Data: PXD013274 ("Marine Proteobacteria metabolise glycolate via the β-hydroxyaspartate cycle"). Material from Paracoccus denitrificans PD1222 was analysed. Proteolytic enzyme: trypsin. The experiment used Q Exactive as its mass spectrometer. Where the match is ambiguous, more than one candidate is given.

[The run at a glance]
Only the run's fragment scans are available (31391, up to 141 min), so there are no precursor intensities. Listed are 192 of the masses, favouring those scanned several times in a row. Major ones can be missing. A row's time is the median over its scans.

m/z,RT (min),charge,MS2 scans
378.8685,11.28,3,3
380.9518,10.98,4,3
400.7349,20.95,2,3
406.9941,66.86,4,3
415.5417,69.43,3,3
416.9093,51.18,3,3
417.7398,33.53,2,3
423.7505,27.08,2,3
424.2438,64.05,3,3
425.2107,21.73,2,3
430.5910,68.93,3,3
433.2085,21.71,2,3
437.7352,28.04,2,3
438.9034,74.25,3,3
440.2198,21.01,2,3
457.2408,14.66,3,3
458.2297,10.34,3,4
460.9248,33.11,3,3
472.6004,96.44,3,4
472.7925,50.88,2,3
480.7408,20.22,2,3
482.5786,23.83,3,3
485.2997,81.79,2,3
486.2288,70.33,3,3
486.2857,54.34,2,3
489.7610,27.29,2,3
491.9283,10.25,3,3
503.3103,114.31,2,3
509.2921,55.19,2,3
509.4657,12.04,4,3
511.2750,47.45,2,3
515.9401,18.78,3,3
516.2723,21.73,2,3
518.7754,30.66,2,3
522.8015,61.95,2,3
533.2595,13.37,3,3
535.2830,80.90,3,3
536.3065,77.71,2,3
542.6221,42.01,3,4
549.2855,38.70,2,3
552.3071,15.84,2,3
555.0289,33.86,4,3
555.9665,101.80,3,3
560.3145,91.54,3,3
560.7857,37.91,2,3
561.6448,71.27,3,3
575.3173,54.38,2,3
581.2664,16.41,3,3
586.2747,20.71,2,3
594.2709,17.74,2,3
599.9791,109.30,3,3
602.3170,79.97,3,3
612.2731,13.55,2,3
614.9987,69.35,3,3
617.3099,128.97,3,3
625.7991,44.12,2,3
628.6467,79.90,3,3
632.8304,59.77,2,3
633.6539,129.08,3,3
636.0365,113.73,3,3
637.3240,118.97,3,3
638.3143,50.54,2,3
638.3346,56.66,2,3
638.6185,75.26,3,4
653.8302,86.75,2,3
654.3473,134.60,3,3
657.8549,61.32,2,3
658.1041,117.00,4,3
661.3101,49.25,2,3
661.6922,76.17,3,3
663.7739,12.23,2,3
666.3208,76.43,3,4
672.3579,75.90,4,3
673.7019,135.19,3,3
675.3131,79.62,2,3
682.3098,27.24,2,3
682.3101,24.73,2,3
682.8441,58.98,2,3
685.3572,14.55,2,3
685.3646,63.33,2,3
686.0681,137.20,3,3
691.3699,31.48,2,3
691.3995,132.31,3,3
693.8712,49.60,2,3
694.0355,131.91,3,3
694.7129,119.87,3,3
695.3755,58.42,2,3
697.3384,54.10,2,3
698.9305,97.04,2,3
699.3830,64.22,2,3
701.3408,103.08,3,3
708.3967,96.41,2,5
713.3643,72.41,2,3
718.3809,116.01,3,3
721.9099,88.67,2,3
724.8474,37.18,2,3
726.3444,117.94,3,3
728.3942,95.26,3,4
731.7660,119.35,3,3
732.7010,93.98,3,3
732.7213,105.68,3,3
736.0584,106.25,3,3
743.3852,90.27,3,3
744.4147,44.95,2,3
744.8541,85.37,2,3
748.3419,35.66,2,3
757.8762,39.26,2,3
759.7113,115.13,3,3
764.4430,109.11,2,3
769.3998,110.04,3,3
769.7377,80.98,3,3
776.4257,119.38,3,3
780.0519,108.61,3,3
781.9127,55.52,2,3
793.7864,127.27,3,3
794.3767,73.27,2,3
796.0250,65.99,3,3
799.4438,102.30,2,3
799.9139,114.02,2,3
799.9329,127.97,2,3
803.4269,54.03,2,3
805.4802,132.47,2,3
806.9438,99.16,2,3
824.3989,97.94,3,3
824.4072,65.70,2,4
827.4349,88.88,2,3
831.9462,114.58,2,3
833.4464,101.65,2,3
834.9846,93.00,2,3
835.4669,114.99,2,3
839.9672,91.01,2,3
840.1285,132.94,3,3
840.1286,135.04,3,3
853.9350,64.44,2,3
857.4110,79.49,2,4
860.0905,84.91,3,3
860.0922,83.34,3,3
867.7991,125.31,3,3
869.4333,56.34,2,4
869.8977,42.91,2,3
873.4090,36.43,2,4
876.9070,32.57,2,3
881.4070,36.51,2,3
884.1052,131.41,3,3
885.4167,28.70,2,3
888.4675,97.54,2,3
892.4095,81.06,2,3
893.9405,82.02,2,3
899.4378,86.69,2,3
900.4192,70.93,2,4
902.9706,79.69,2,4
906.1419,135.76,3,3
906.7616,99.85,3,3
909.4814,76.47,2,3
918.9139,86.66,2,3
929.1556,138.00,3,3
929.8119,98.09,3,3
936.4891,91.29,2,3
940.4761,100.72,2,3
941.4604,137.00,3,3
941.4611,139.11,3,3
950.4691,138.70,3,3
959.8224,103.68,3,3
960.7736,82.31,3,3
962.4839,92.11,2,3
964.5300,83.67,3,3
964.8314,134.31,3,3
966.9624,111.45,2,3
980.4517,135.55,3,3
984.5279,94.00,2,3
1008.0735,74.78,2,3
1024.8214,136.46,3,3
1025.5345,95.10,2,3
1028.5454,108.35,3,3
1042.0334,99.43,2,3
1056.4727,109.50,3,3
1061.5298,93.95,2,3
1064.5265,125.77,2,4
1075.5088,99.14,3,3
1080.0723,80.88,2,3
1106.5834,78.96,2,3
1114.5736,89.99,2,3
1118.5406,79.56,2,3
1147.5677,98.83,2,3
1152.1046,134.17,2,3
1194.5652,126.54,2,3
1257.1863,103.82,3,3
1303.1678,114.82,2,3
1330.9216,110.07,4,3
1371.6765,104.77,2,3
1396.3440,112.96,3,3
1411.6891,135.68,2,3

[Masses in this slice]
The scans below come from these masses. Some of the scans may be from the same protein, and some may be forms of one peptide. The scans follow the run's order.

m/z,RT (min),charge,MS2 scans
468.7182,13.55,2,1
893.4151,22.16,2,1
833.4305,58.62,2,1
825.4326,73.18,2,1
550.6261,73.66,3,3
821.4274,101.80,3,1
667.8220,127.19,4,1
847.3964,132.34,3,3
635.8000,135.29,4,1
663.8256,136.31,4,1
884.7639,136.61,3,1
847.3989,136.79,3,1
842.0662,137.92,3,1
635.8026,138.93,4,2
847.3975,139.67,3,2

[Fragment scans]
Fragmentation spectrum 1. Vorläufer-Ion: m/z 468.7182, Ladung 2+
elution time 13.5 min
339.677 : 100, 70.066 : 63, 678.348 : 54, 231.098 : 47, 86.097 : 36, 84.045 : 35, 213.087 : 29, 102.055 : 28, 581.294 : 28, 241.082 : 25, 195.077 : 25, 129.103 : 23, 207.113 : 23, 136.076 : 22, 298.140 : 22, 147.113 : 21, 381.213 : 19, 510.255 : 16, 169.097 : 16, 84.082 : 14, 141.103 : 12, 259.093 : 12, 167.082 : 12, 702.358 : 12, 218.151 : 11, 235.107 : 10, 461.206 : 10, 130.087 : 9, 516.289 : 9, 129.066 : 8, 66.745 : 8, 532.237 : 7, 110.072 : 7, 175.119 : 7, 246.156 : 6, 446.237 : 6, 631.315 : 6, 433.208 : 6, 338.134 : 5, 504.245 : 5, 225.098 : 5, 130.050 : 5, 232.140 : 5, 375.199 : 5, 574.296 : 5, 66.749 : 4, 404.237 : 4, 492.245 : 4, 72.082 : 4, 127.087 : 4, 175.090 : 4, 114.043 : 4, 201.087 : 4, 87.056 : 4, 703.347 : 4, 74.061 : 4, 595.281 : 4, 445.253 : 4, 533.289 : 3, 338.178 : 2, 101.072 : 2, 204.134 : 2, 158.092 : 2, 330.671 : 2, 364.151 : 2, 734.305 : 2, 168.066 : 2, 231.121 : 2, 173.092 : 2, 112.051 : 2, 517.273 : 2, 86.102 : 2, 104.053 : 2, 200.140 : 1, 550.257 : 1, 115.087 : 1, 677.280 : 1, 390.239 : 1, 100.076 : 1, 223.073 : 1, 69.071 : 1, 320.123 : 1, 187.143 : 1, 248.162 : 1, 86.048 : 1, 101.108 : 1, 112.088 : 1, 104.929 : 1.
Rank 1: EEPAEYAK, 0.99
Fragment annotation: 339.677 y6++; 70.066 immonium P; 678.348 y6; 231.098 a2; 84.045 immonium E-H2O; 102.055 a1; 581.294 y5; 241.082 b2-H2O; 129.103 y1-H2O; 207.113 internal YA-CO; 136.076 immonium Y; 298.140 internal EPA; 147.113 y1; 381.213 y3; 510.255 y4; 169.097 internal PA; 84.082 immonium K-NH3; 141.103 internal PA-CO; 259.093 b2; 218.151 y2; 235.107 internal YA; 461.206 internal PAEY; 130.087 y1-NH3; 338.134 b3-H2O; 492.245 y4-H2O; 201.087 internal AE; 330.671 y6-H2O++; 364.151 internal AEY; 173.092 internal AE-CO; 200.140 y2-H2O; 101.108 immonium K

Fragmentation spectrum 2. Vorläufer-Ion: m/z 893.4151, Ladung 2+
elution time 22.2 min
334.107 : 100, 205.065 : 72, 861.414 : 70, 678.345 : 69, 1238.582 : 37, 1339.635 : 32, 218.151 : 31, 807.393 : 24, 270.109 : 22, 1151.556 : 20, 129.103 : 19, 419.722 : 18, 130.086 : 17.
Rank 1: M(+15.99)GELTSSKEEPAEYAK, 0.99
Fragment annotation: 334.107 b3; 205.065 b2; 861.414 parent-CH4SO++; 678.345 y6; 1238.582 y11; 1339.635 y12; 218.151 y2; 807.393 y7; 270.109 b3-CH4SO; 1151.556 y10; 129.103 y1-H2O; 130.086 y1-NH3

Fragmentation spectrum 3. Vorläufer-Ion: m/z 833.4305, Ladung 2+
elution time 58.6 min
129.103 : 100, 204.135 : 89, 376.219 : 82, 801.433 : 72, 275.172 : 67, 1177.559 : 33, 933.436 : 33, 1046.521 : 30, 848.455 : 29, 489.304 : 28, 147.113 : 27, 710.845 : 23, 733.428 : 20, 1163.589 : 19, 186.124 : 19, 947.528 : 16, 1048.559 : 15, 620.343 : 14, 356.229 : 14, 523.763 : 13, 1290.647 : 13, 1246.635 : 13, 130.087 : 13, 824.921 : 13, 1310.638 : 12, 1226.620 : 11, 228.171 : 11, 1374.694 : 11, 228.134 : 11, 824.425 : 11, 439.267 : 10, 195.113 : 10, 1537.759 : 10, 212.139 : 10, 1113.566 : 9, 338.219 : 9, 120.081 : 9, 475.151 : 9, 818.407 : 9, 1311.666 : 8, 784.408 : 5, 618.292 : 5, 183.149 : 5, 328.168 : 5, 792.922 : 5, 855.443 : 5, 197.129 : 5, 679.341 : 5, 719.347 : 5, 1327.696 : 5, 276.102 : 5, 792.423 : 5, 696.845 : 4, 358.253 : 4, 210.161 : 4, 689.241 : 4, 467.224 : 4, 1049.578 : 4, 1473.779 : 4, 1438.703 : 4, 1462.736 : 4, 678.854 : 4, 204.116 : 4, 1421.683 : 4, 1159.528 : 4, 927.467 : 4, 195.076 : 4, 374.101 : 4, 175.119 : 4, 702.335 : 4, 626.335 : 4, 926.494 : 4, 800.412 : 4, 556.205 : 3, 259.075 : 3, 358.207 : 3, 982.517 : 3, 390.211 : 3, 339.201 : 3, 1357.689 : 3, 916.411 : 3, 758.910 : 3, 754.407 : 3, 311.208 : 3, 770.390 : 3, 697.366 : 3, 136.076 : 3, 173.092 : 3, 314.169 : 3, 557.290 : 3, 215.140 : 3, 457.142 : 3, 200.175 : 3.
Rank 1: KVQM(+15.99)DTVDLMLTAGK, 0.99
Fragment annotation: 129.103 y1-H2O; 204.135 y2; 376.219 y4; 801.433 parent-CH4SO++; 275.172 y3; 1177.559 b10; 933.436 b8; 1046.521 b9; 848.455 y8; 489.304 y5; 147.113 y1; 710.845 y13-H2O++; 733.428 y7; 1163.589 y11; 186.124 y2-H2O; 947.528 y9; 620.343 y6; 356.229 b3; 523.763 b9++; 1290.647 b11; 1246.635 y12-CH4SO; 130.087 y1-NH3; 824.921 parent-NH3++; 1310.638 y12; 228.171 b2; 1374.694 y13-CH4SO; 228.134 internal VQ; 824.425 parent-H2O++; 439.267 b4-CH4SO; 1537.759 y14; 1113.566 b10-CH4SO; 338.219 b3-H2O; 818.407 b7; 618.292 b5; 197.129 internal LT-H2O; 719.347 b6; 1327.696 b12-CH4SO; 276.102 internal QM(+15.99); 210.161 b2-H2O; 467.224 b8++; 1438.703 y13; 1462.736 b13; 358.207 y4-H2O; 982.517 b9-CH4SO; 339.201 b3-NH3; 916.411 b8-NH3; 754.407 b7-CH4SO; 173.092 internal TA; 215.140 internal LT; 200.175 a2

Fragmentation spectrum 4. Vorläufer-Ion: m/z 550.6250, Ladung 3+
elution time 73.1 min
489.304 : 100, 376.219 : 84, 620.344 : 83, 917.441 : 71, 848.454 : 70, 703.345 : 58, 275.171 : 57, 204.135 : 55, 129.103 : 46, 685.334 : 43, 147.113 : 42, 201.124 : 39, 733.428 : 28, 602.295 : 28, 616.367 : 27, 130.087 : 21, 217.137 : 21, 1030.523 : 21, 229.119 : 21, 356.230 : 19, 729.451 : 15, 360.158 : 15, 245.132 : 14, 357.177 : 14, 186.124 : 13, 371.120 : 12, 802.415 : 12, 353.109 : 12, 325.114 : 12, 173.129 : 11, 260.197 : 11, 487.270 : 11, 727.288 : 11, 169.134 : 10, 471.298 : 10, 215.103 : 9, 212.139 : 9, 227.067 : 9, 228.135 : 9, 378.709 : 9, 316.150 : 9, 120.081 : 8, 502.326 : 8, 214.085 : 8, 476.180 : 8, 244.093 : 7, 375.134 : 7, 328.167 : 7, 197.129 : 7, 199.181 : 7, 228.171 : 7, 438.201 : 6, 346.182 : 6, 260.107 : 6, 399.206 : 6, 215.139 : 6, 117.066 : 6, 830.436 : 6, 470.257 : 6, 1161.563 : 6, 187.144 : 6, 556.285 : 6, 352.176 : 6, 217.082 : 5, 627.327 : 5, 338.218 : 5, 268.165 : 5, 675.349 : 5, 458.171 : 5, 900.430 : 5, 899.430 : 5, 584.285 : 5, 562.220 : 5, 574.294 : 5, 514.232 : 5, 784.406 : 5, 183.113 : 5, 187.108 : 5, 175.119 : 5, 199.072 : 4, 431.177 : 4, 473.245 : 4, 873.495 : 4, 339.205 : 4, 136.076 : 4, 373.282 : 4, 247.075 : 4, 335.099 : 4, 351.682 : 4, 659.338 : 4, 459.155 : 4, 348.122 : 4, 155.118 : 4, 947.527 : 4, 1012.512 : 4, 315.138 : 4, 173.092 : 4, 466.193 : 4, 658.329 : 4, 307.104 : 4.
Relative to scan 3, the neutral mass is about 15.99 Da lighter. Recurring here: that scan's y2, y3, y4, y5, y6, y7, y8 and y9. Shifted by that mass: scan 3's b5 to 602.295, b6 to 703.345, b7 to 802.415, b8 to 917.441, b9 to 1030.523.
Rank 1: KVQMDTVDLMLTAGK, 0.99
Fragment annotation: 489.304 y5; 376.219 y4; 620.344 y6; 917.441 b8; 848.454 y8; 703.345 b6; 275.171 y3; 204.135 y2; 129.103 y1-H2O; 685.334 b6-H2O; 147.113 y1; 201.124 internal TV; 733.428 y7; 602.295 b5; 130.087 y1-NH3; 217.137 internal LM-CO; 1030.523 b9; 229.119 internal DL; 356.230 b3; 360.158 internal DLM; 245.132 internal LM; 186.124 y2-H2O; 802.415 b7; 173.129 internal TV-CO; 487.270 b4; 471.298 y5-H2O; 215.103 internal VD; 228.135 internal VQ; 316.150 internal DTV; 476.180 internal QMDT; 375.134 internal QMD; 328.167 internal MLT-H2O; 197.129 internal LT-H2O; 228.171 b2; 346.182 internal MLT; 260.107 internal QM; 215.139 internal LT; 1161.563 b10; 187.144 internal LT-CO; 352.176 b6++; 217.082 internal DT; 338.218 b3-H2O; 675.349 a6; 900.430 b8-H2O isotope; 899.430 b8-H2O; 584.285 b5-H2O; 784.406 b7-H2O; 183.113 internal TV-H2O; 187.108 y2-NH3; 199.072 internal DT-H2O; 431.177 internal DTVD; 473.245 internal DLML; 339.205 b3-NH3; 247.075 internal MD; 348.122 internal MDT; 947.527 y9; 1012.512 b9-H2O; 173.092 internal TA

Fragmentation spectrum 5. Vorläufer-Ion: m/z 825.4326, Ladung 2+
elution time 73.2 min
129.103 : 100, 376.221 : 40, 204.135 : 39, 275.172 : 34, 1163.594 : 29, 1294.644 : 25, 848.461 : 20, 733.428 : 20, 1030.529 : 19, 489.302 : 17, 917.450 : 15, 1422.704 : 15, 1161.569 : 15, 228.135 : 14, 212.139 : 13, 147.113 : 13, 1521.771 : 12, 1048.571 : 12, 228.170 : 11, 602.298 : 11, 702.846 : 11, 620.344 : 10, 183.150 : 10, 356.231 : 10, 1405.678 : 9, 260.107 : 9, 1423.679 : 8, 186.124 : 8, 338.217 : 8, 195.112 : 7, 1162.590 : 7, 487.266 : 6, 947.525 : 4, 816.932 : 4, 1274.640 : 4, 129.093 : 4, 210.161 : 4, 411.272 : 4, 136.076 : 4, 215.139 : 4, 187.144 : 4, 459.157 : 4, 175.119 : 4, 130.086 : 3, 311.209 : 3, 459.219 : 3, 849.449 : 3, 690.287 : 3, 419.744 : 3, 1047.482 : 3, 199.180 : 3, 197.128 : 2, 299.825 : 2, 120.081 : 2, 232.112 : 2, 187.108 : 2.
Same neutral mass as scan 4, at another charge and at about the same time. Shared peaks include scan 4's y2, y3, y4, y5, y6, y7, y8 and y9.
Rank 1: KVQMDTVDLMLTAGK, 0.99
Fragment annotation: 129.103 y1-H2O; 376.221 y4; 204.135 y2; 275.172 y3; 1163.594 y11; 1294.644 y12; 848.461 y8; 733.428 y7; 1030.529 b9; 489.302 y5; 917.450 b8; 1422.704 y13; 1161.569 b10; 228.135 internal VQ; 147.113 y1; 1521.771 y14; 1048.571 y10; 228.170 b2; 602.298 b5; 702.846 y13-H2O++; 620.344 y6; 356.231 b3; 1405.678 y13-NH3; 260.107 internal QM; 186.124 y2-H2O; 338.217 b3-H2O; 487.266 b4; 947.525 y9; 816.932 parent-NH3++; 1274.640 b11; 210.161 b2-H2O; 215.139 internal LT; 187.144 internal LT-CO; 130.086 y1-NH3; 459.219 b8++; 197.128 internal LT-H2O; 232.112 internal QM-CO; 187.108 y2-NH3

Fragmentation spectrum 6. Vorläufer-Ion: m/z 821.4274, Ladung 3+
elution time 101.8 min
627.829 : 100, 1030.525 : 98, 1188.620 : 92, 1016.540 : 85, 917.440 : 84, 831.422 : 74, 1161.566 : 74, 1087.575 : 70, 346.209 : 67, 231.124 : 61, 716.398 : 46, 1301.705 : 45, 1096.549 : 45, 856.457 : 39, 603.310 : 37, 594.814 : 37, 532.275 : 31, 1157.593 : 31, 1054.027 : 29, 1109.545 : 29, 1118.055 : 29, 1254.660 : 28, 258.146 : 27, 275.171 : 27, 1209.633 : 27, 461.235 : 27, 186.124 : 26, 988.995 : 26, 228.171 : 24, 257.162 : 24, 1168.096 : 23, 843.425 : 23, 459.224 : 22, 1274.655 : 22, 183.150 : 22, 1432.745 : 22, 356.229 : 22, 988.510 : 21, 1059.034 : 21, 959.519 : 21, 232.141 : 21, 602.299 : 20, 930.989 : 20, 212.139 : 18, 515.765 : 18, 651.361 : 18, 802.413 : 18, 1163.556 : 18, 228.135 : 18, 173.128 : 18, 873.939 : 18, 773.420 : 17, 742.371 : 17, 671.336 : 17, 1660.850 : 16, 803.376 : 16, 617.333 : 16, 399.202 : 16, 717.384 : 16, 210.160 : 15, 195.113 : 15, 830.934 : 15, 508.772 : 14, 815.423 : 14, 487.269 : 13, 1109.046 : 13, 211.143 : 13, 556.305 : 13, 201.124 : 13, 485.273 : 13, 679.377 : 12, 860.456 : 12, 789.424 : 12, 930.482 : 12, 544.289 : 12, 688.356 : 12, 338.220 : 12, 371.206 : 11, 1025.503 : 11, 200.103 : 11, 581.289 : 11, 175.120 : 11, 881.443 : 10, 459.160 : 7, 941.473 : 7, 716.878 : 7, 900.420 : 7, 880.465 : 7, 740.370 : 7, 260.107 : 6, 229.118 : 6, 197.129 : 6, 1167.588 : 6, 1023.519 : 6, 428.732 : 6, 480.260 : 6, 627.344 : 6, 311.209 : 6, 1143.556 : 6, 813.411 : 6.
Against scan 4, the neutral mass is about 812.41 Da heavier. Shared peaks include that scan's b2, b3, b4, b5, b7, b8, b9 and b10. Shifted by that mass: that scan's y1 to 959.519 (y9 here), y2 to 1016.540 (y10 here), y3 to 1087.575 (y11 here), y4 to 1188.620 (y12 here), y5 to 1301.705 (y13 here).
Rank 1: KVQMDTVDLMLTAGKDLAADAQK, 0.99
Fragment annotation: 1030.525 b9; 1188.620 y12; 1016.540 y10; 917.440 b8; 831.422 y8; 1161.566 b10; 1087.575 y11; 346.209 y3; 231.124 y4++; 716.398 y7; 1301.705 y13; 603.310 y6; 594.814 y12++; 532.275 y5; 1054.027 y20++; 1109.545 y21-NH3++; 1118.055 y21++; 258.146 y2-NH3; 275.171 y2; 461.235 y4; 186.124 internal GK; 228.171 b2; 257.162 y2-H2O; 459.224 b8++; 1274.655 b11; 1432.745 y14; 356.229 b3; 988.510 y19++; 1059.034 b20++; 959.519 y9; 602.299 b5; 930.989 y18++; 515.765 b9++; 651.361 y13++; 802.413 b7; 228.135 internal VQ; 173.128 internal TV-CO; 873.939 b16++; 773.420 y15++; 1660.850 y16; 210.160 b2-H2O; 830.934 y16++; 508.772 y10++; 815.423 parent-H2O+++; 487.269 b4; 1109.046 y21-H2O++; 211.143 b2-NH3; 201.124 internal TV; 930.482 b17++; 544.289 y11++; 688.356 b12++; 338.220 b3-H2O; 200.103 internal AQ; 581.289 b10++; 716.878 y14++; 900.420 b8-NH3; 880.465 y17++; 260.107 internal QM; 229.118 internal DL; 1167.588 y22++; 480.260 y9++; 1143.556 b10-H2O; 813.411 y8-H2O

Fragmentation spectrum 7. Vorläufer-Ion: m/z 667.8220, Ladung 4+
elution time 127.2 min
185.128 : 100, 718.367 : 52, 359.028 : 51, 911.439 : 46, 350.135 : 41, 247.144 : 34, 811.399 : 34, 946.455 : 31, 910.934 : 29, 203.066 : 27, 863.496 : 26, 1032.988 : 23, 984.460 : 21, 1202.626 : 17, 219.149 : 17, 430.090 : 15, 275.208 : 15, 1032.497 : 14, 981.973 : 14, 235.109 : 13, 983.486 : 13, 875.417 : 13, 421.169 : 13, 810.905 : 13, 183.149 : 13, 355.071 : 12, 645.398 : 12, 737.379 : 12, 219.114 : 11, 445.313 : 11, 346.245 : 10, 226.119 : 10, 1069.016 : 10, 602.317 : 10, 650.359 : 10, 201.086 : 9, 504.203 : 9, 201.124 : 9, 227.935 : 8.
Rank 1: ALSDFATAAAEM(+15.99)AAEHMAAFAEVAKK, 0.90; else ALSDFATAAAEMAAEHM(+15.99)AAFAEVAKK, 0.05
Fragment annotation for the leading candidate: 185.128 b2; 911.439 y17++ isotope; 350.135 internal SDF; 946.455 y18++; 910.934 y17++; 863.496 y8; 1202.626 y11; 275.208 y2; 1032.497 y20++; 981.973 y19++; 875.417 y16++; 421.169 internal SDFA; 645.398 y6; 737.379 y14++; 445.313 y4; 346.245 y3

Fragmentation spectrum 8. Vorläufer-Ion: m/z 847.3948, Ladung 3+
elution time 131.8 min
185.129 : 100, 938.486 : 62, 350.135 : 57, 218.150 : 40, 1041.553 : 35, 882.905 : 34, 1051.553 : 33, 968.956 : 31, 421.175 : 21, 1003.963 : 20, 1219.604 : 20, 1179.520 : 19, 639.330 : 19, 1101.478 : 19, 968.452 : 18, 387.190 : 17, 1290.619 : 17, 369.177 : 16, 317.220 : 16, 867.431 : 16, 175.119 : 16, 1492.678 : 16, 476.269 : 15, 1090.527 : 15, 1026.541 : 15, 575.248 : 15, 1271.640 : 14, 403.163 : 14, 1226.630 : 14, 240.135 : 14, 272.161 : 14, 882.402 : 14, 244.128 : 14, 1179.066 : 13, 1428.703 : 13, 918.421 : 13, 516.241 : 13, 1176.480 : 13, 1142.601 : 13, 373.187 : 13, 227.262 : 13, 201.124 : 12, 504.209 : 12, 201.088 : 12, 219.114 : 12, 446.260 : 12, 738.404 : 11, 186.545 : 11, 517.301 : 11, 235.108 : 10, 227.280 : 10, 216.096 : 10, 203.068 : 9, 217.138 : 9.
Relative to scan 7, this peptide measures about 128.10 Da lighter. The peaks in common include scan 7's b2. Shifted by that mass, divided by the ion's charge: that scan's y3 to 218.150 (y2 here), y4 to 317.220 (y3 here), y6 to 517.301 (y5 here), y18++ to 882.402 (y17++ here), y20++ to 968.452 (y19++ here).
Rank 1: ALSDFATAAAEMAAEHM(+15.99)AAFAEVAK, 0.99
Fragment annotation: 185.129 b2; 350.135 internal SDF; 218.150 y2; 968.956 y19++ isotope; 421.175 internal SDFA; 1003.963 y20++; 1179.520 b12; 968.452 y19++; 387.190 b4; 1290.619 y12; 369.177 b4-H2O; 317.220 y3; 1492.678 y14; 1090.527 y10; 1026.541 y10-CH4SO; 403.163 internal AAEM; 272.161 b3; 882.402 y17++; 244.128 internal ATA; 1428.703 y14-CH4SO; 516.241 b5-H2O; 201.124 y2-NH3; 446.260 y4; 517.301 y5

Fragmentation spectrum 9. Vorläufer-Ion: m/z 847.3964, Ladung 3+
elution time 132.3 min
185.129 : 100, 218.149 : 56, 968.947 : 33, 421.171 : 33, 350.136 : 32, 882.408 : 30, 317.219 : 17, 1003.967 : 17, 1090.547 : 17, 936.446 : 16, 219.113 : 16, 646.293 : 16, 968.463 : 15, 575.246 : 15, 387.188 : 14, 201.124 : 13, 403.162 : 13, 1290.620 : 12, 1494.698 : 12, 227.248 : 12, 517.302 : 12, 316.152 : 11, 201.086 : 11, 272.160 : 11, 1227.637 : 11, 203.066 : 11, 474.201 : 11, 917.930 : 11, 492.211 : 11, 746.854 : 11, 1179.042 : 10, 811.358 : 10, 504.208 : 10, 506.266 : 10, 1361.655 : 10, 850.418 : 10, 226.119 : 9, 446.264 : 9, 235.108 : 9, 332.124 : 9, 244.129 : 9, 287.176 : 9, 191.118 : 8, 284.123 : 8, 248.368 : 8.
The same precursor as scan 8. Recurring here: scan 8's y3, y4, y5, y10, y12, y17++, y19++ and y20++.
Rank 1: ALSDFATAAAEMAAEHM(+15.99)AAFAEVAK, 0.99
Fragment annotation: 185.129 b2; 218.149 y2; 421.171 internal SDFA; 350.136 internal SDF; 882.408 y17++; 317.219 y3; 1003.967 y20++; 1090.547 y10; 936.446 y9-NH3; 219.113 internal FA; 968.463 y19++; 387.188 b4; 201.124 y2-NH3; 1290.620 y12; 517.302 y5; 316.152 internal LSD; 201.086 internal AE; 272.160 b3; 203.066 internal SD; 917.930 y18++; 746.854 y14++; 811.358 y15++; 1361.655 y13; 226.119 internal ATA-H2O; 446.264 y4; 332.124 internal SDF-H2O; 244.129 internal ATA; 191.118 internal FA-CO

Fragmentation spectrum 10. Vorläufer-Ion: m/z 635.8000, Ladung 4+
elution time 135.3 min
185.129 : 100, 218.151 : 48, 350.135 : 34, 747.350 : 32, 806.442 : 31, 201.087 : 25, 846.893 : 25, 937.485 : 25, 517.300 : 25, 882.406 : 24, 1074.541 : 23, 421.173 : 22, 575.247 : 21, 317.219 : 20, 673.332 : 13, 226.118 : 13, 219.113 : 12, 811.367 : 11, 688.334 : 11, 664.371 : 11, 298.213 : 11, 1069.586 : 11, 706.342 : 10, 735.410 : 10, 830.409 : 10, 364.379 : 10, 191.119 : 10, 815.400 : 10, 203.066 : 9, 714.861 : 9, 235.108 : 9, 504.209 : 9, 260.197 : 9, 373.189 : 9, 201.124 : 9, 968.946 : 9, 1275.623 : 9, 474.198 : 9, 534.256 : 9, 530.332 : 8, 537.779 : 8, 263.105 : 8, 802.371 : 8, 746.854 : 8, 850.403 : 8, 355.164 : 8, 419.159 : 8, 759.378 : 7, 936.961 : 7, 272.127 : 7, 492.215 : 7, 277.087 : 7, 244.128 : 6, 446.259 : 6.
The same neutral mass as scan 9, in a different charge state, but 3 min later. A modification may sit on another residue here, which would move the fragments between the two sites. The peaks in common include scan 9's b2, y2, y3, y4, y5, y14++, y15++ and y17++.
Rank 1: ALSDFATAAAEM(+15.99)AAEHMAAFAEVAK, 0.99
Fragment annotation: 185.129 b2; 218.151 y2; 350.135 internal SDF; 806.442 y8; 201.087 internal AE; 846.893 y16++; 937.485 y9; 517.300 y5; 882.406 y17++; 1074.541 y10; 421.173 internal SDFA; 317.219 y3; 673.332 y13++; 226.118 internal ATA-H2O; 219.113 internal FA; 811.367 y15++; 688.334 b7-H2O; 664.371 y6; 706.342 b7; 735.410 y7; 830.409 b9-H2O; 191.119 internal FA-CO; 203.066 internal SD; 235.108 internal DF-CO; 201.124 y2-NH3; 534.256 b5; 537.779 y10++; 263.105 internal DF; 802.371 b16++; 746.854 y14++; 419.159 internal AAEM(+15.99); 759.378 b8-H2O; 272.127 internal AAE; 277.087 internal EM(+15.99); 244.128 internal ATA; 446.259 y4

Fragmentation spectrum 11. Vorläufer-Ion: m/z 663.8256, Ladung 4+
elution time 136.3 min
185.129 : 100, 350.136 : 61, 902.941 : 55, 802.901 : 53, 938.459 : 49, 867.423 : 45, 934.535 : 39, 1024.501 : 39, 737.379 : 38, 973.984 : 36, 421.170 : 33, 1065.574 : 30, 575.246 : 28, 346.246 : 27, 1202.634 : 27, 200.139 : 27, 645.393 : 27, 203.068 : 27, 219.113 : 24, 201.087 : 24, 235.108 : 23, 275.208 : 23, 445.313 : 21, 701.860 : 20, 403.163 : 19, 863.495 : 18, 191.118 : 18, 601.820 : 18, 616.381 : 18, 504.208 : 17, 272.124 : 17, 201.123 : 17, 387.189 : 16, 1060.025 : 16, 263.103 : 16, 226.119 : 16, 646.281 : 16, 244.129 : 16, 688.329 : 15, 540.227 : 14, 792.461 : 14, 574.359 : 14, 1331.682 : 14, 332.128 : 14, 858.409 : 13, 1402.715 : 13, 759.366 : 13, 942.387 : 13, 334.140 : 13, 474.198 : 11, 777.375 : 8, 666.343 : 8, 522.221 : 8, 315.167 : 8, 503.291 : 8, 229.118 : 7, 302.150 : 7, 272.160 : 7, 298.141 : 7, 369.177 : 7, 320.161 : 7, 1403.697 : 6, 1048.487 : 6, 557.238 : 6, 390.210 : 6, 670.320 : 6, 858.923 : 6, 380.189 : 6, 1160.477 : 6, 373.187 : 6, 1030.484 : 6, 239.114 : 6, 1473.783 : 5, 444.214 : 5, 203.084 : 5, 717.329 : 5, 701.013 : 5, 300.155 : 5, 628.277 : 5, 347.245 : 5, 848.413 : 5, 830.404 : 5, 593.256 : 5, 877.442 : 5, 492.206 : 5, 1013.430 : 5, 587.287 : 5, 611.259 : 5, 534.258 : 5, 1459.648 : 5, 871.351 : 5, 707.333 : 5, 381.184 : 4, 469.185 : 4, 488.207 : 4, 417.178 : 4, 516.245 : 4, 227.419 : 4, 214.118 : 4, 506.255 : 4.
Compared with scan 7, this peptide measures about 15.99 Da lighter. Recurring here: that scan's b2, y2, y3, y4, y6, y8, y11 and y14++. Shifted by that mass, divided by the ion's charge: scan 7's y16++ to 867.423, y17++ to 902.941, y18++ to 938.459, y19++ to 973.984, y20++ to 1024.501.
Rank 1: ALSDFATAAAEMAAEHMAAFAEVAKK, 0.99
Fragment annotation: 185.129 b2; 350.136 internal SDF; 902.941 y17++; 802.901 y15++; 938.459 y18++; 867.423 y16++; 934.535 y9; 1024.501 y20++; 737.379 y14++; 973.984 y19++; 421.170 internal SDFA; 1065.574 y10; 346.246 y3; 1202.634 y11; 200.139 internal AK; 645.393 y6; 203.068 internal SD; 219.113 internal FA; 201.087 internal AE; 235.108 internal DF-CO; 275.208 y2; 445.313 y4; 701.860 y13++; 403.163 internal AAEM; 863.495 y8; 191.118 internal FA-CO; 601.820 y11++; 272.124 internal AAE; 201.123 internal LS; 387.189 b4; 1060.025 y21++; 263.103 internal DF; 226.119 internal ATA-H2O; 244.129 internal ATA; 688.329 b7-H2O; 792.461 y7; 574.359 y5; 1331.682 y12; 332.128 internal AEM; 858.409 y16-H2O++; 1402.715 y13; 759.366 b8-H2O; 334.140 internal DFA; 777.375 b8; 666.343 y12++; 315.167 internal ATAA; 229.118 internal EV; 302.150 internal FAT-H2O; 272.160 b3; 369.177 b4-H2O; 320.161 internal FAT; 1048.487 b11; 1030.484 b11-H2O; 203.084 internal MA; 300.155 internal AEV; 848.413 b9; 830.404 b9-H2O; 587.287 b6-H2O; 534.258 b5; 469.185 internal AEHM; 516.245 b5-H2O; 214.118 internal AAA

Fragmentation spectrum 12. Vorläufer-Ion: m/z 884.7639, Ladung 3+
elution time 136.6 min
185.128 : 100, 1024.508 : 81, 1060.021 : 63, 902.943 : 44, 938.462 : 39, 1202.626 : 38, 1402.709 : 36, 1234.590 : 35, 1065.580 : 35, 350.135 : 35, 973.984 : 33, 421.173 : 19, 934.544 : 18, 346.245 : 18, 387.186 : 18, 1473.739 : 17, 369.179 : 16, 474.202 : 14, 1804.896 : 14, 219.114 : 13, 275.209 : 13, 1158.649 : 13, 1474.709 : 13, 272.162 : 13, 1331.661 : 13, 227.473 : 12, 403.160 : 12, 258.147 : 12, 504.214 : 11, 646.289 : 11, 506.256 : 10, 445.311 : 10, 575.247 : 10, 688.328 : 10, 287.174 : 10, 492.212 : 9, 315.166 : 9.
The same neutral mass as scan 11, in a different charge state and at about the same time. The peaks in common include scan 11's y11, y12, y13, y17++, y18++, y19++, y20++ and y21++.
Rank 1: ALSDFATAAAEMAAEHMAAFAEVAKK, 0.99
Fragment annotation: 185.128 b2; 1024.508 y20++; 1060.021 y21++; 902.943 y17++; 938.462 y18++; 1202.626 y11; 1402.709 y13; 1234.590 y24++; 1065.580 y10; 350.135 internal SDF; 973.984 y19++; 421.173 internal SDFA; 934.544 y9; 346.245 y3; 387.186 b4; 1473.739 y14; 369.179 b4-H2O; 1804.896 y17; 219.114 internal FA; 275.209 y2; 272.162 b3; 1331.661 y12; 445.311 y4; 688.328 b7-H2O; 315.166 internal ATAA

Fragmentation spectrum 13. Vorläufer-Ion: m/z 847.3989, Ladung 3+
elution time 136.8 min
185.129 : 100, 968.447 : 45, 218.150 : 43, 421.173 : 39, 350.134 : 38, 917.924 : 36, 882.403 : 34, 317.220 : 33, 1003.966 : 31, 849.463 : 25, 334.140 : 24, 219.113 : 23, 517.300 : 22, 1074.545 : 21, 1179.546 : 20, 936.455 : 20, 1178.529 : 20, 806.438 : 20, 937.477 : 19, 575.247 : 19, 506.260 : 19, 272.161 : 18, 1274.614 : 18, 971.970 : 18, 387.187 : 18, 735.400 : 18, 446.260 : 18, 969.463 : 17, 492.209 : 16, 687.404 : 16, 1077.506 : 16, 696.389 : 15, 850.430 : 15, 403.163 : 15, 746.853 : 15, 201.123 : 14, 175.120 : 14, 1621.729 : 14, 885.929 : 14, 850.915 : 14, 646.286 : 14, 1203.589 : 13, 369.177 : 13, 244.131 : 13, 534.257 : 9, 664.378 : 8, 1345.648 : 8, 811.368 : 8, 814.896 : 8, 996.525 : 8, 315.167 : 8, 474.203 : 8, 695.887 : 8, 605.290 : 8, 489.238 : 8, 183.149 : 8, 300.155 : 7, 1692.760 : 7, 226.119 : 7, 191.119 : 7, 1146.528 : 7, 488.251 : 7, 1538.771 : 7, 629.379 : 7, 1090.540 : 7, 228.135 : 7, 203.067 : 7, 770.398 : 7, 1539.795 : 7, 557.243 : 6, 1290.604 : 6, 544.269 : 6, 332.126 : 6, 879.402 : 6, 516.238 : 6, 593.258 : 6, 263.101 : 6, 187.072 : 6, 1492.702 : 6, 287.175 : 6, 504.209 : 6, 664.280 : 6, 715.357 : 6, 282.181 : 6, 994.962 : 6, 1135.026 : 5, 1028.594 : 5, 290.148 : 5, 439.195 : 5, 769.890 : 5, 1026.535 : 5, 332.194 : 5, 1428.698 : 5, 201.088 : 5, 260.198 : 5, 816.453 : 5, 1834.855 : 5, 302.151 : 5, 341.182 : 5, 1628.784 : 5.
Same neutral mass as scan 10, in a different charge state, but 2 min later. The peaks in common include that scan's y6, y7, y8, y9, y10, y14++, y15++ and y17++.
Rank 1: ALSDFATAAAEM(+15.99)AAEHMAAFAEVAK, 0.99
Fragment annotation: 185.129 b2; 968.447 y19++; 218.150 y2; 421.173 internal SDFA; 350.134 internal SDF; 917.924 y18++; 882.403 y17++; 317.220 y3; 1003.966 y20++; 334.140 internal DFA; 219.113 internal FA; 517.300 y5; 1074.545 y10; 936.455 y19-CH4SO++; 1178.529 y23++; 806.438 y8; 937.477 y9; 506.260 a5; 272.161 b3; 1274.614 y12; 971.970 y20-CH4SO++; 387.187 b4; 735.400 y7; 446.260 y4; 1077.506 y21++; 746.853 y14++; 201.123 y2-NH3; 1621.729 y15; 885.929 y18-CH4SO++; 1203.589 y11; 369.177 b4-H2O; 244.131 internal ATA; 534.257 b5; 664.378 y6; 1345.648 y13; 811.368 y15++; 315.167 internal ATAA; 605.290 b6; 300.155 internal AEV; 1692.760 y16; 226.119 internal ATA-H2O; 191.119 internal FA-CO; 1146.528 y23-CH4SO++; 203.067 internal SD; 332.126 internal SDF-H2O; 516.238 b5-H2O; 263.101 internal DF; 1492.702 y14; 994.962 y20-H2O++; 1135.026 y22++; 290.148 internal AAF; 1428.698 y14-CH4SO; 201.088 internal AE; 1834.855 y18

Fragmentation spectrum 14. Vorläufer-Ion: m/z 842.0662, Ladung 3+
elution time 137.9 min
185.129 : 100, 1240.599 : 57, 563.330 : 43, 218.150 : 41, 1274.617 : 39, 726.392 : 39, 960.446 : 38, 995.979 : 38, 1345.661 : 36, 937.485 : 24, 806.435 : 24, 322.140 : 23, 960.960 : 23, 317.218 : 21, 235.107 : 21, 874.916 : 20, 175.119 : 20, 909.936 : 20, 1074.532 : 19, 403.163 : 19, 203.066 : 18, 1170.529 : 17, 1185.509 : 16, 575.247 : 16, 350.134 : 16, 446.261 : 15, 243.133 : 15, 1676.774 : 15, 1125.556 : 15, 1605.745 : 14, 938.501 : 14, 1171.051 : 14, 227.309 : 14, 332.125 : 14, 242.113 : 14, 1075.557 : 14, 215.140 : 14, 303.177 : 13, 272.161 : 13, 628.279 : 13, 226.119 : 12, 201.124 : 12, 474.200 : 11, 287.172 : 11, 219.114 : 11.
Relative to scan 8, the neutral mass is about 15.99 Da lighter. Recurring here: scan 8's b2, b3, y2, y3 and y4. Moved by the same mass, divided by the ion's charge: scan 8's y10 to 1074.532, y12 to 1274.617, y19++ to 960.446, y20++ to 995.979.
Rank 1: ALSDFATAAAEMAAEHMAAFAEVAK, 0.99
Fragment annotation: 185.129 b2; 218.150 y2; 1274.617 y12; 960.446 y19++; 995.979 y20++; 1345.661 y13; 937.485 y9; 806.435 y8; 317.218 y3; 909.936 y18++; 1074.532 y10; 403.163 internal AAEM; 203.066 internal SD; 1170.529 y23++; 350.134 internal SDF; 446.261 y4; 1676.774 y16; 1605.745 y15; 332.125 internal AEM; 272.161 b3; 201.124 y2-NH3; 219.114 internal FA
Looks chimeric with: LELSAAAAFNGAGIDGNDIYFLGAR [z=3] - 175.119 y1; 243.133 b2; 303.177 y3; 563.330 y5; 726.392 y6; 1240.599 y11

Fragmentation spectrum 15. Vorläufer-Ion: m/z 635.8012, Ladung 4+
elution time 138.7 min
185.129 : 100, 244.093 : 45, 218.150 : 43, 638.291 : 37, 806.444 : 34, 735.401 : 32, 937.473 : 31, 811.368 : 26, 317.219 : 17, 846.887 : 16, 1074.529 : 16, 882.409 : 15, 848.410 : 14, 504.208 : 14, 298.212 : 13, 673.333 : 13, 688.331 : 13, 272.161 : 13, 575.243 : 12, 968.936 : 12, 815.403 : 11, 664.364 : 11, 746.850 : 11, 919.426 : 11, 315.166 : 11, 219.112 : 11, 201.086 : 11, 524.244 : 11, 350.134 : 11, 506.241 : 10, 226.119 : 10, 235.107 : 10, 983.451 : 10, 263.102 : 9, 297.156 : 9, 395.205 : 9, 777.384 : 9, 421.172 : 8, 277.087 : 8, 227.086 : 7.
Same neutral mass as scan 13, at another charge, but 2 min later. Recurring here: that scan's y6, y7, y8, y9, y10, y14++, y15++ and y17++.
Rank 1: ALSDFATAAAEM(+15.99)AAEHMAAFAEVAK, 0.99
Fragment annotation: 185.129 b2; 218.150 y2; 806.444 y8; 735.401 y7; 937.473 y9; 811.368 y15++; 317.219 y3; 846.887 y16++; 1074.529 y10; 882.409 y17++; 848.410 b9; 673.333 y13++; 688.331 b7-H2O; 272.161 b3; 664.364 y6; 746.850 y14++; 315.166 internal ATAA; 219.112 internal FA; 201.086 internal AE; 350.134 internal SDF; 235.107 internal DF-CO; 263.102 internal DF; 395.205 y8-NH3++; 777.384 b8; 421.172 internal SDFA; 277.087 internal EM(+15.99)

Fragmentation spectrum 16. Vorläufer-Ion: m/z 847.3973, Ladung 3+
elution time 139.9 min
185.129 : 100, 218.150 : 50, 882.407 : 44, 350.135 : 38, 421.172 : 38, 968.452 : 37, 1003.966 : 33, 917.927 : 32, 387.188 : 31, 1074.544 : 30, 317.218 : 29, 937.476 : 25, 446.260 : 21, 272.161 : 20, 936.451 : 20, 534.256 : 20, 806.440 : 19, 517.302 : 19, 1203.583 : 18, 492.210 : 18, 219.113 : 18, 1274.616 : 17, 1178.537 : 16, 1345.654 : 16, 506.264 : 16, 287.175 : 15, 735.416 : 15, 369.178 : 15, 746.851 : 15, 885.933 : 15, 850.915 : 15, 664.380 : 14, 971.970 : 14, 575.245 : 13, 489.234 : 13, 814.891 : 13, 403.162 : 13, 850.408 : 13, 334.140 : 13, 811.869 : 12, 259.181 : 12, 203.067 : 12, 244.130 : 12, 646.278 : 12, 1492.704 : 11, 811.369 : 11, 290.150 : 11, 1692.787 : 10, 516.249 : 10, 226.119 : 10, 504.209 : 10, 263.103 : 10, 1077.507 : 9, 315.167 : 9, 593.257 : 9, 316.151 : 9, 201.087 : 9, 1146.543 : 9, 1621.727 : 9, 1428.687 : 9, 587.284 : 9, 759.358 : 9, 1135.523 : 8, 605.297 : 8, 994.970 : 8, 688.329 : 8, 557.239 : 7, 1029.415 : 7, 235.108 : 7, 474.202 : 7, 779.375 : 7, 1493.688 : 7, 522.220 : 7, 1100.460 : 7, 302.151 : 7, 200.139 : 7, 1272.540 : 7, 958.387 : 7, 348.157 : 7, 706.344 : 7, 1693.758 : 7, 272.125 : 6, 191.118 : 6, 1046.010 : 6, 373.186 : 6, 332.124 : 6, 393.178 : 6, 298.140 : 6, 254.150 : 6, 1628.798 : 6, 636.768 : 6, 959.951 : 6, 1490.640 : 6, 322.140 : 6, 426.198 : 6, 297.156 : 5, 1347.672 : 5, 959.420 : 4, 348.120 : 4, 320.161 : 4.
The same neutral mass as scan 10, in a different charge state, but 5 min later. Shared peaks include scan 10's y5, y7, y8, y9, y10, y14++, y15++ and y17++.
Rank 1: ALSDFATAAAEM(+15.99)AAEHMAAFAEVAK, 0.99
Fragment annotation: 185.129 b2; 218.150 y2; 882.407 y17++; 350.135 internal SDF; 421.172 internal SDFA; 968.452 y19++; 1003.966 y20++; 917.927 y18++; 387.188 b4; 1074.544 y10; 317.218 y3; 937.476 y9; 446.260 y4; 272.161 b3; 936.451 y19-CH4SO++; 534.256 b5; 806.440 y8; 517.302 y5; 1203.583 y11; 219.113 internal FA; 1274.616 y12; 1178.537 y23++; 1345.654 y13; 506.264 a5; 735.416 y7; 369.178 b4-H2O; 746.851 y14++; 885.933 y18-CH4SO++; 850.915 y17-CH4SO++ isotope; 971.970 y20-CH4SO++; 850.408 y17-CH4SO++; 334.140 internal DFA; 811.869 y15++ isotope; 203.067 internal SD; 244.130 internal ATA; 1492.704 y14; 811.369 y15++; 290.150 internal AAF; 1692.787 y16; 516.249 b5-H2O; 226.119 internal ATA-H2O; 263.103 internal DF; 1077.507 y21++; 315.167 internal ATAA; 316.151 internal LSD; 201.087 internal AE; 1621.727 y15; 1428.687 y14-CH4SO; 587.284 b6-H2O; 759.358 b8-H2O; 605.297 b6; 994.970 y20-H2O++; 688.329 b7-H2O; 235.108 internal DF-CO; 779.375 y15-CH4SO++; 302.151 internal FAT-H2O; 200.139 y2-H2O; 348.157 internal FAE; 706.344 b7; 272.125 internal AAE; 191.118 internal FA-CO; 332.124 internal SDF-H2O; 298.140 internal LSD-H2O; 254.150 b3-H2O; 959.951 y19-NH3++; 348.120 internal AEM(+15.99); 320.161 internal FAT

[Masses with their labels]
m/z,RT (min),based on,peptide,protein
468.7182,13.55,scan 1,EEPAEYAK,Phasin (A1B0M6)
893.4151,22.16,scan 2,M(+15.99)GELTSSKEEPAEYAK,Phasin (A1B0M6)
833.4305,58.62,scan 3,KVQM(+15.99)DTVDLMLTAGK,Phasin (A1B0M6)
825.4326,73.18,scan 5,KVQMDTVDLMLTAGK,Phasin (A1B0M6)
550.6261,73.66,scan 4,KVQMDTVDLMLTAGK,Phasin (A1B0M6)
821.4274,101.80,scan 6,KVQMDTVDLMLTAGKDLAADAQK,Phasin (A1B0M6)
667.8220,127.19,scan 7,ALSDFATAAAEM(+15.99)AAEHMAAFAEVAKK (site uncertain),Phasin (A1B0M6)
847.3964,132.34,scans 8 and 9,ALSDFATAAAEMAAEHM(+15.99)AAFAEVAK,Phasin (A1B0M6)
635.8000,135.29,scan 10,ALSDFATAAAEM(+15.99)AAEHMAAFAEVAK,Phasin (A1B0M6)
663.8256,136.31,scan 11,ALSDFATAAAEMAAEHMAAFAEVAKK,Phasin (A1B0M6)
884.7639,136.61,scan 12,ALSDFATAAAEMAAEHMAAFAEVAKK,Phasin (A1B0M6)
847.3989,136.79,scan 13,ALSDFATAAAEM(+15.99)AAEHMAAFAEVAK,Phasin (A1B0M6)
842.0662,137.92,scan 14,ALSDFATAAAEMAAEHMAAFAEVAK,Phasin (A1B0M6)
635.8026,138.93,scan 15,ALSDFATAAAEM(+15.99)AAEHMAAFAEVAK,Phasin (A1B0M6)
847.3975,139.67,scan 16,ALSDFATAAAEM(+15.99)AAEHMAAFAEVAK,Phasin (A1B0M6)

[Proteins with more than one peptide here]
- Scans 1, 2, 3, 4, 5, 6, 7, 8, 9, 10, 11, 12, 13, 14, 15 and 16: 6 peptides of Phasin (Pden_0959, A1B0M6). These scans cover residues 65-128 of its 157 residues.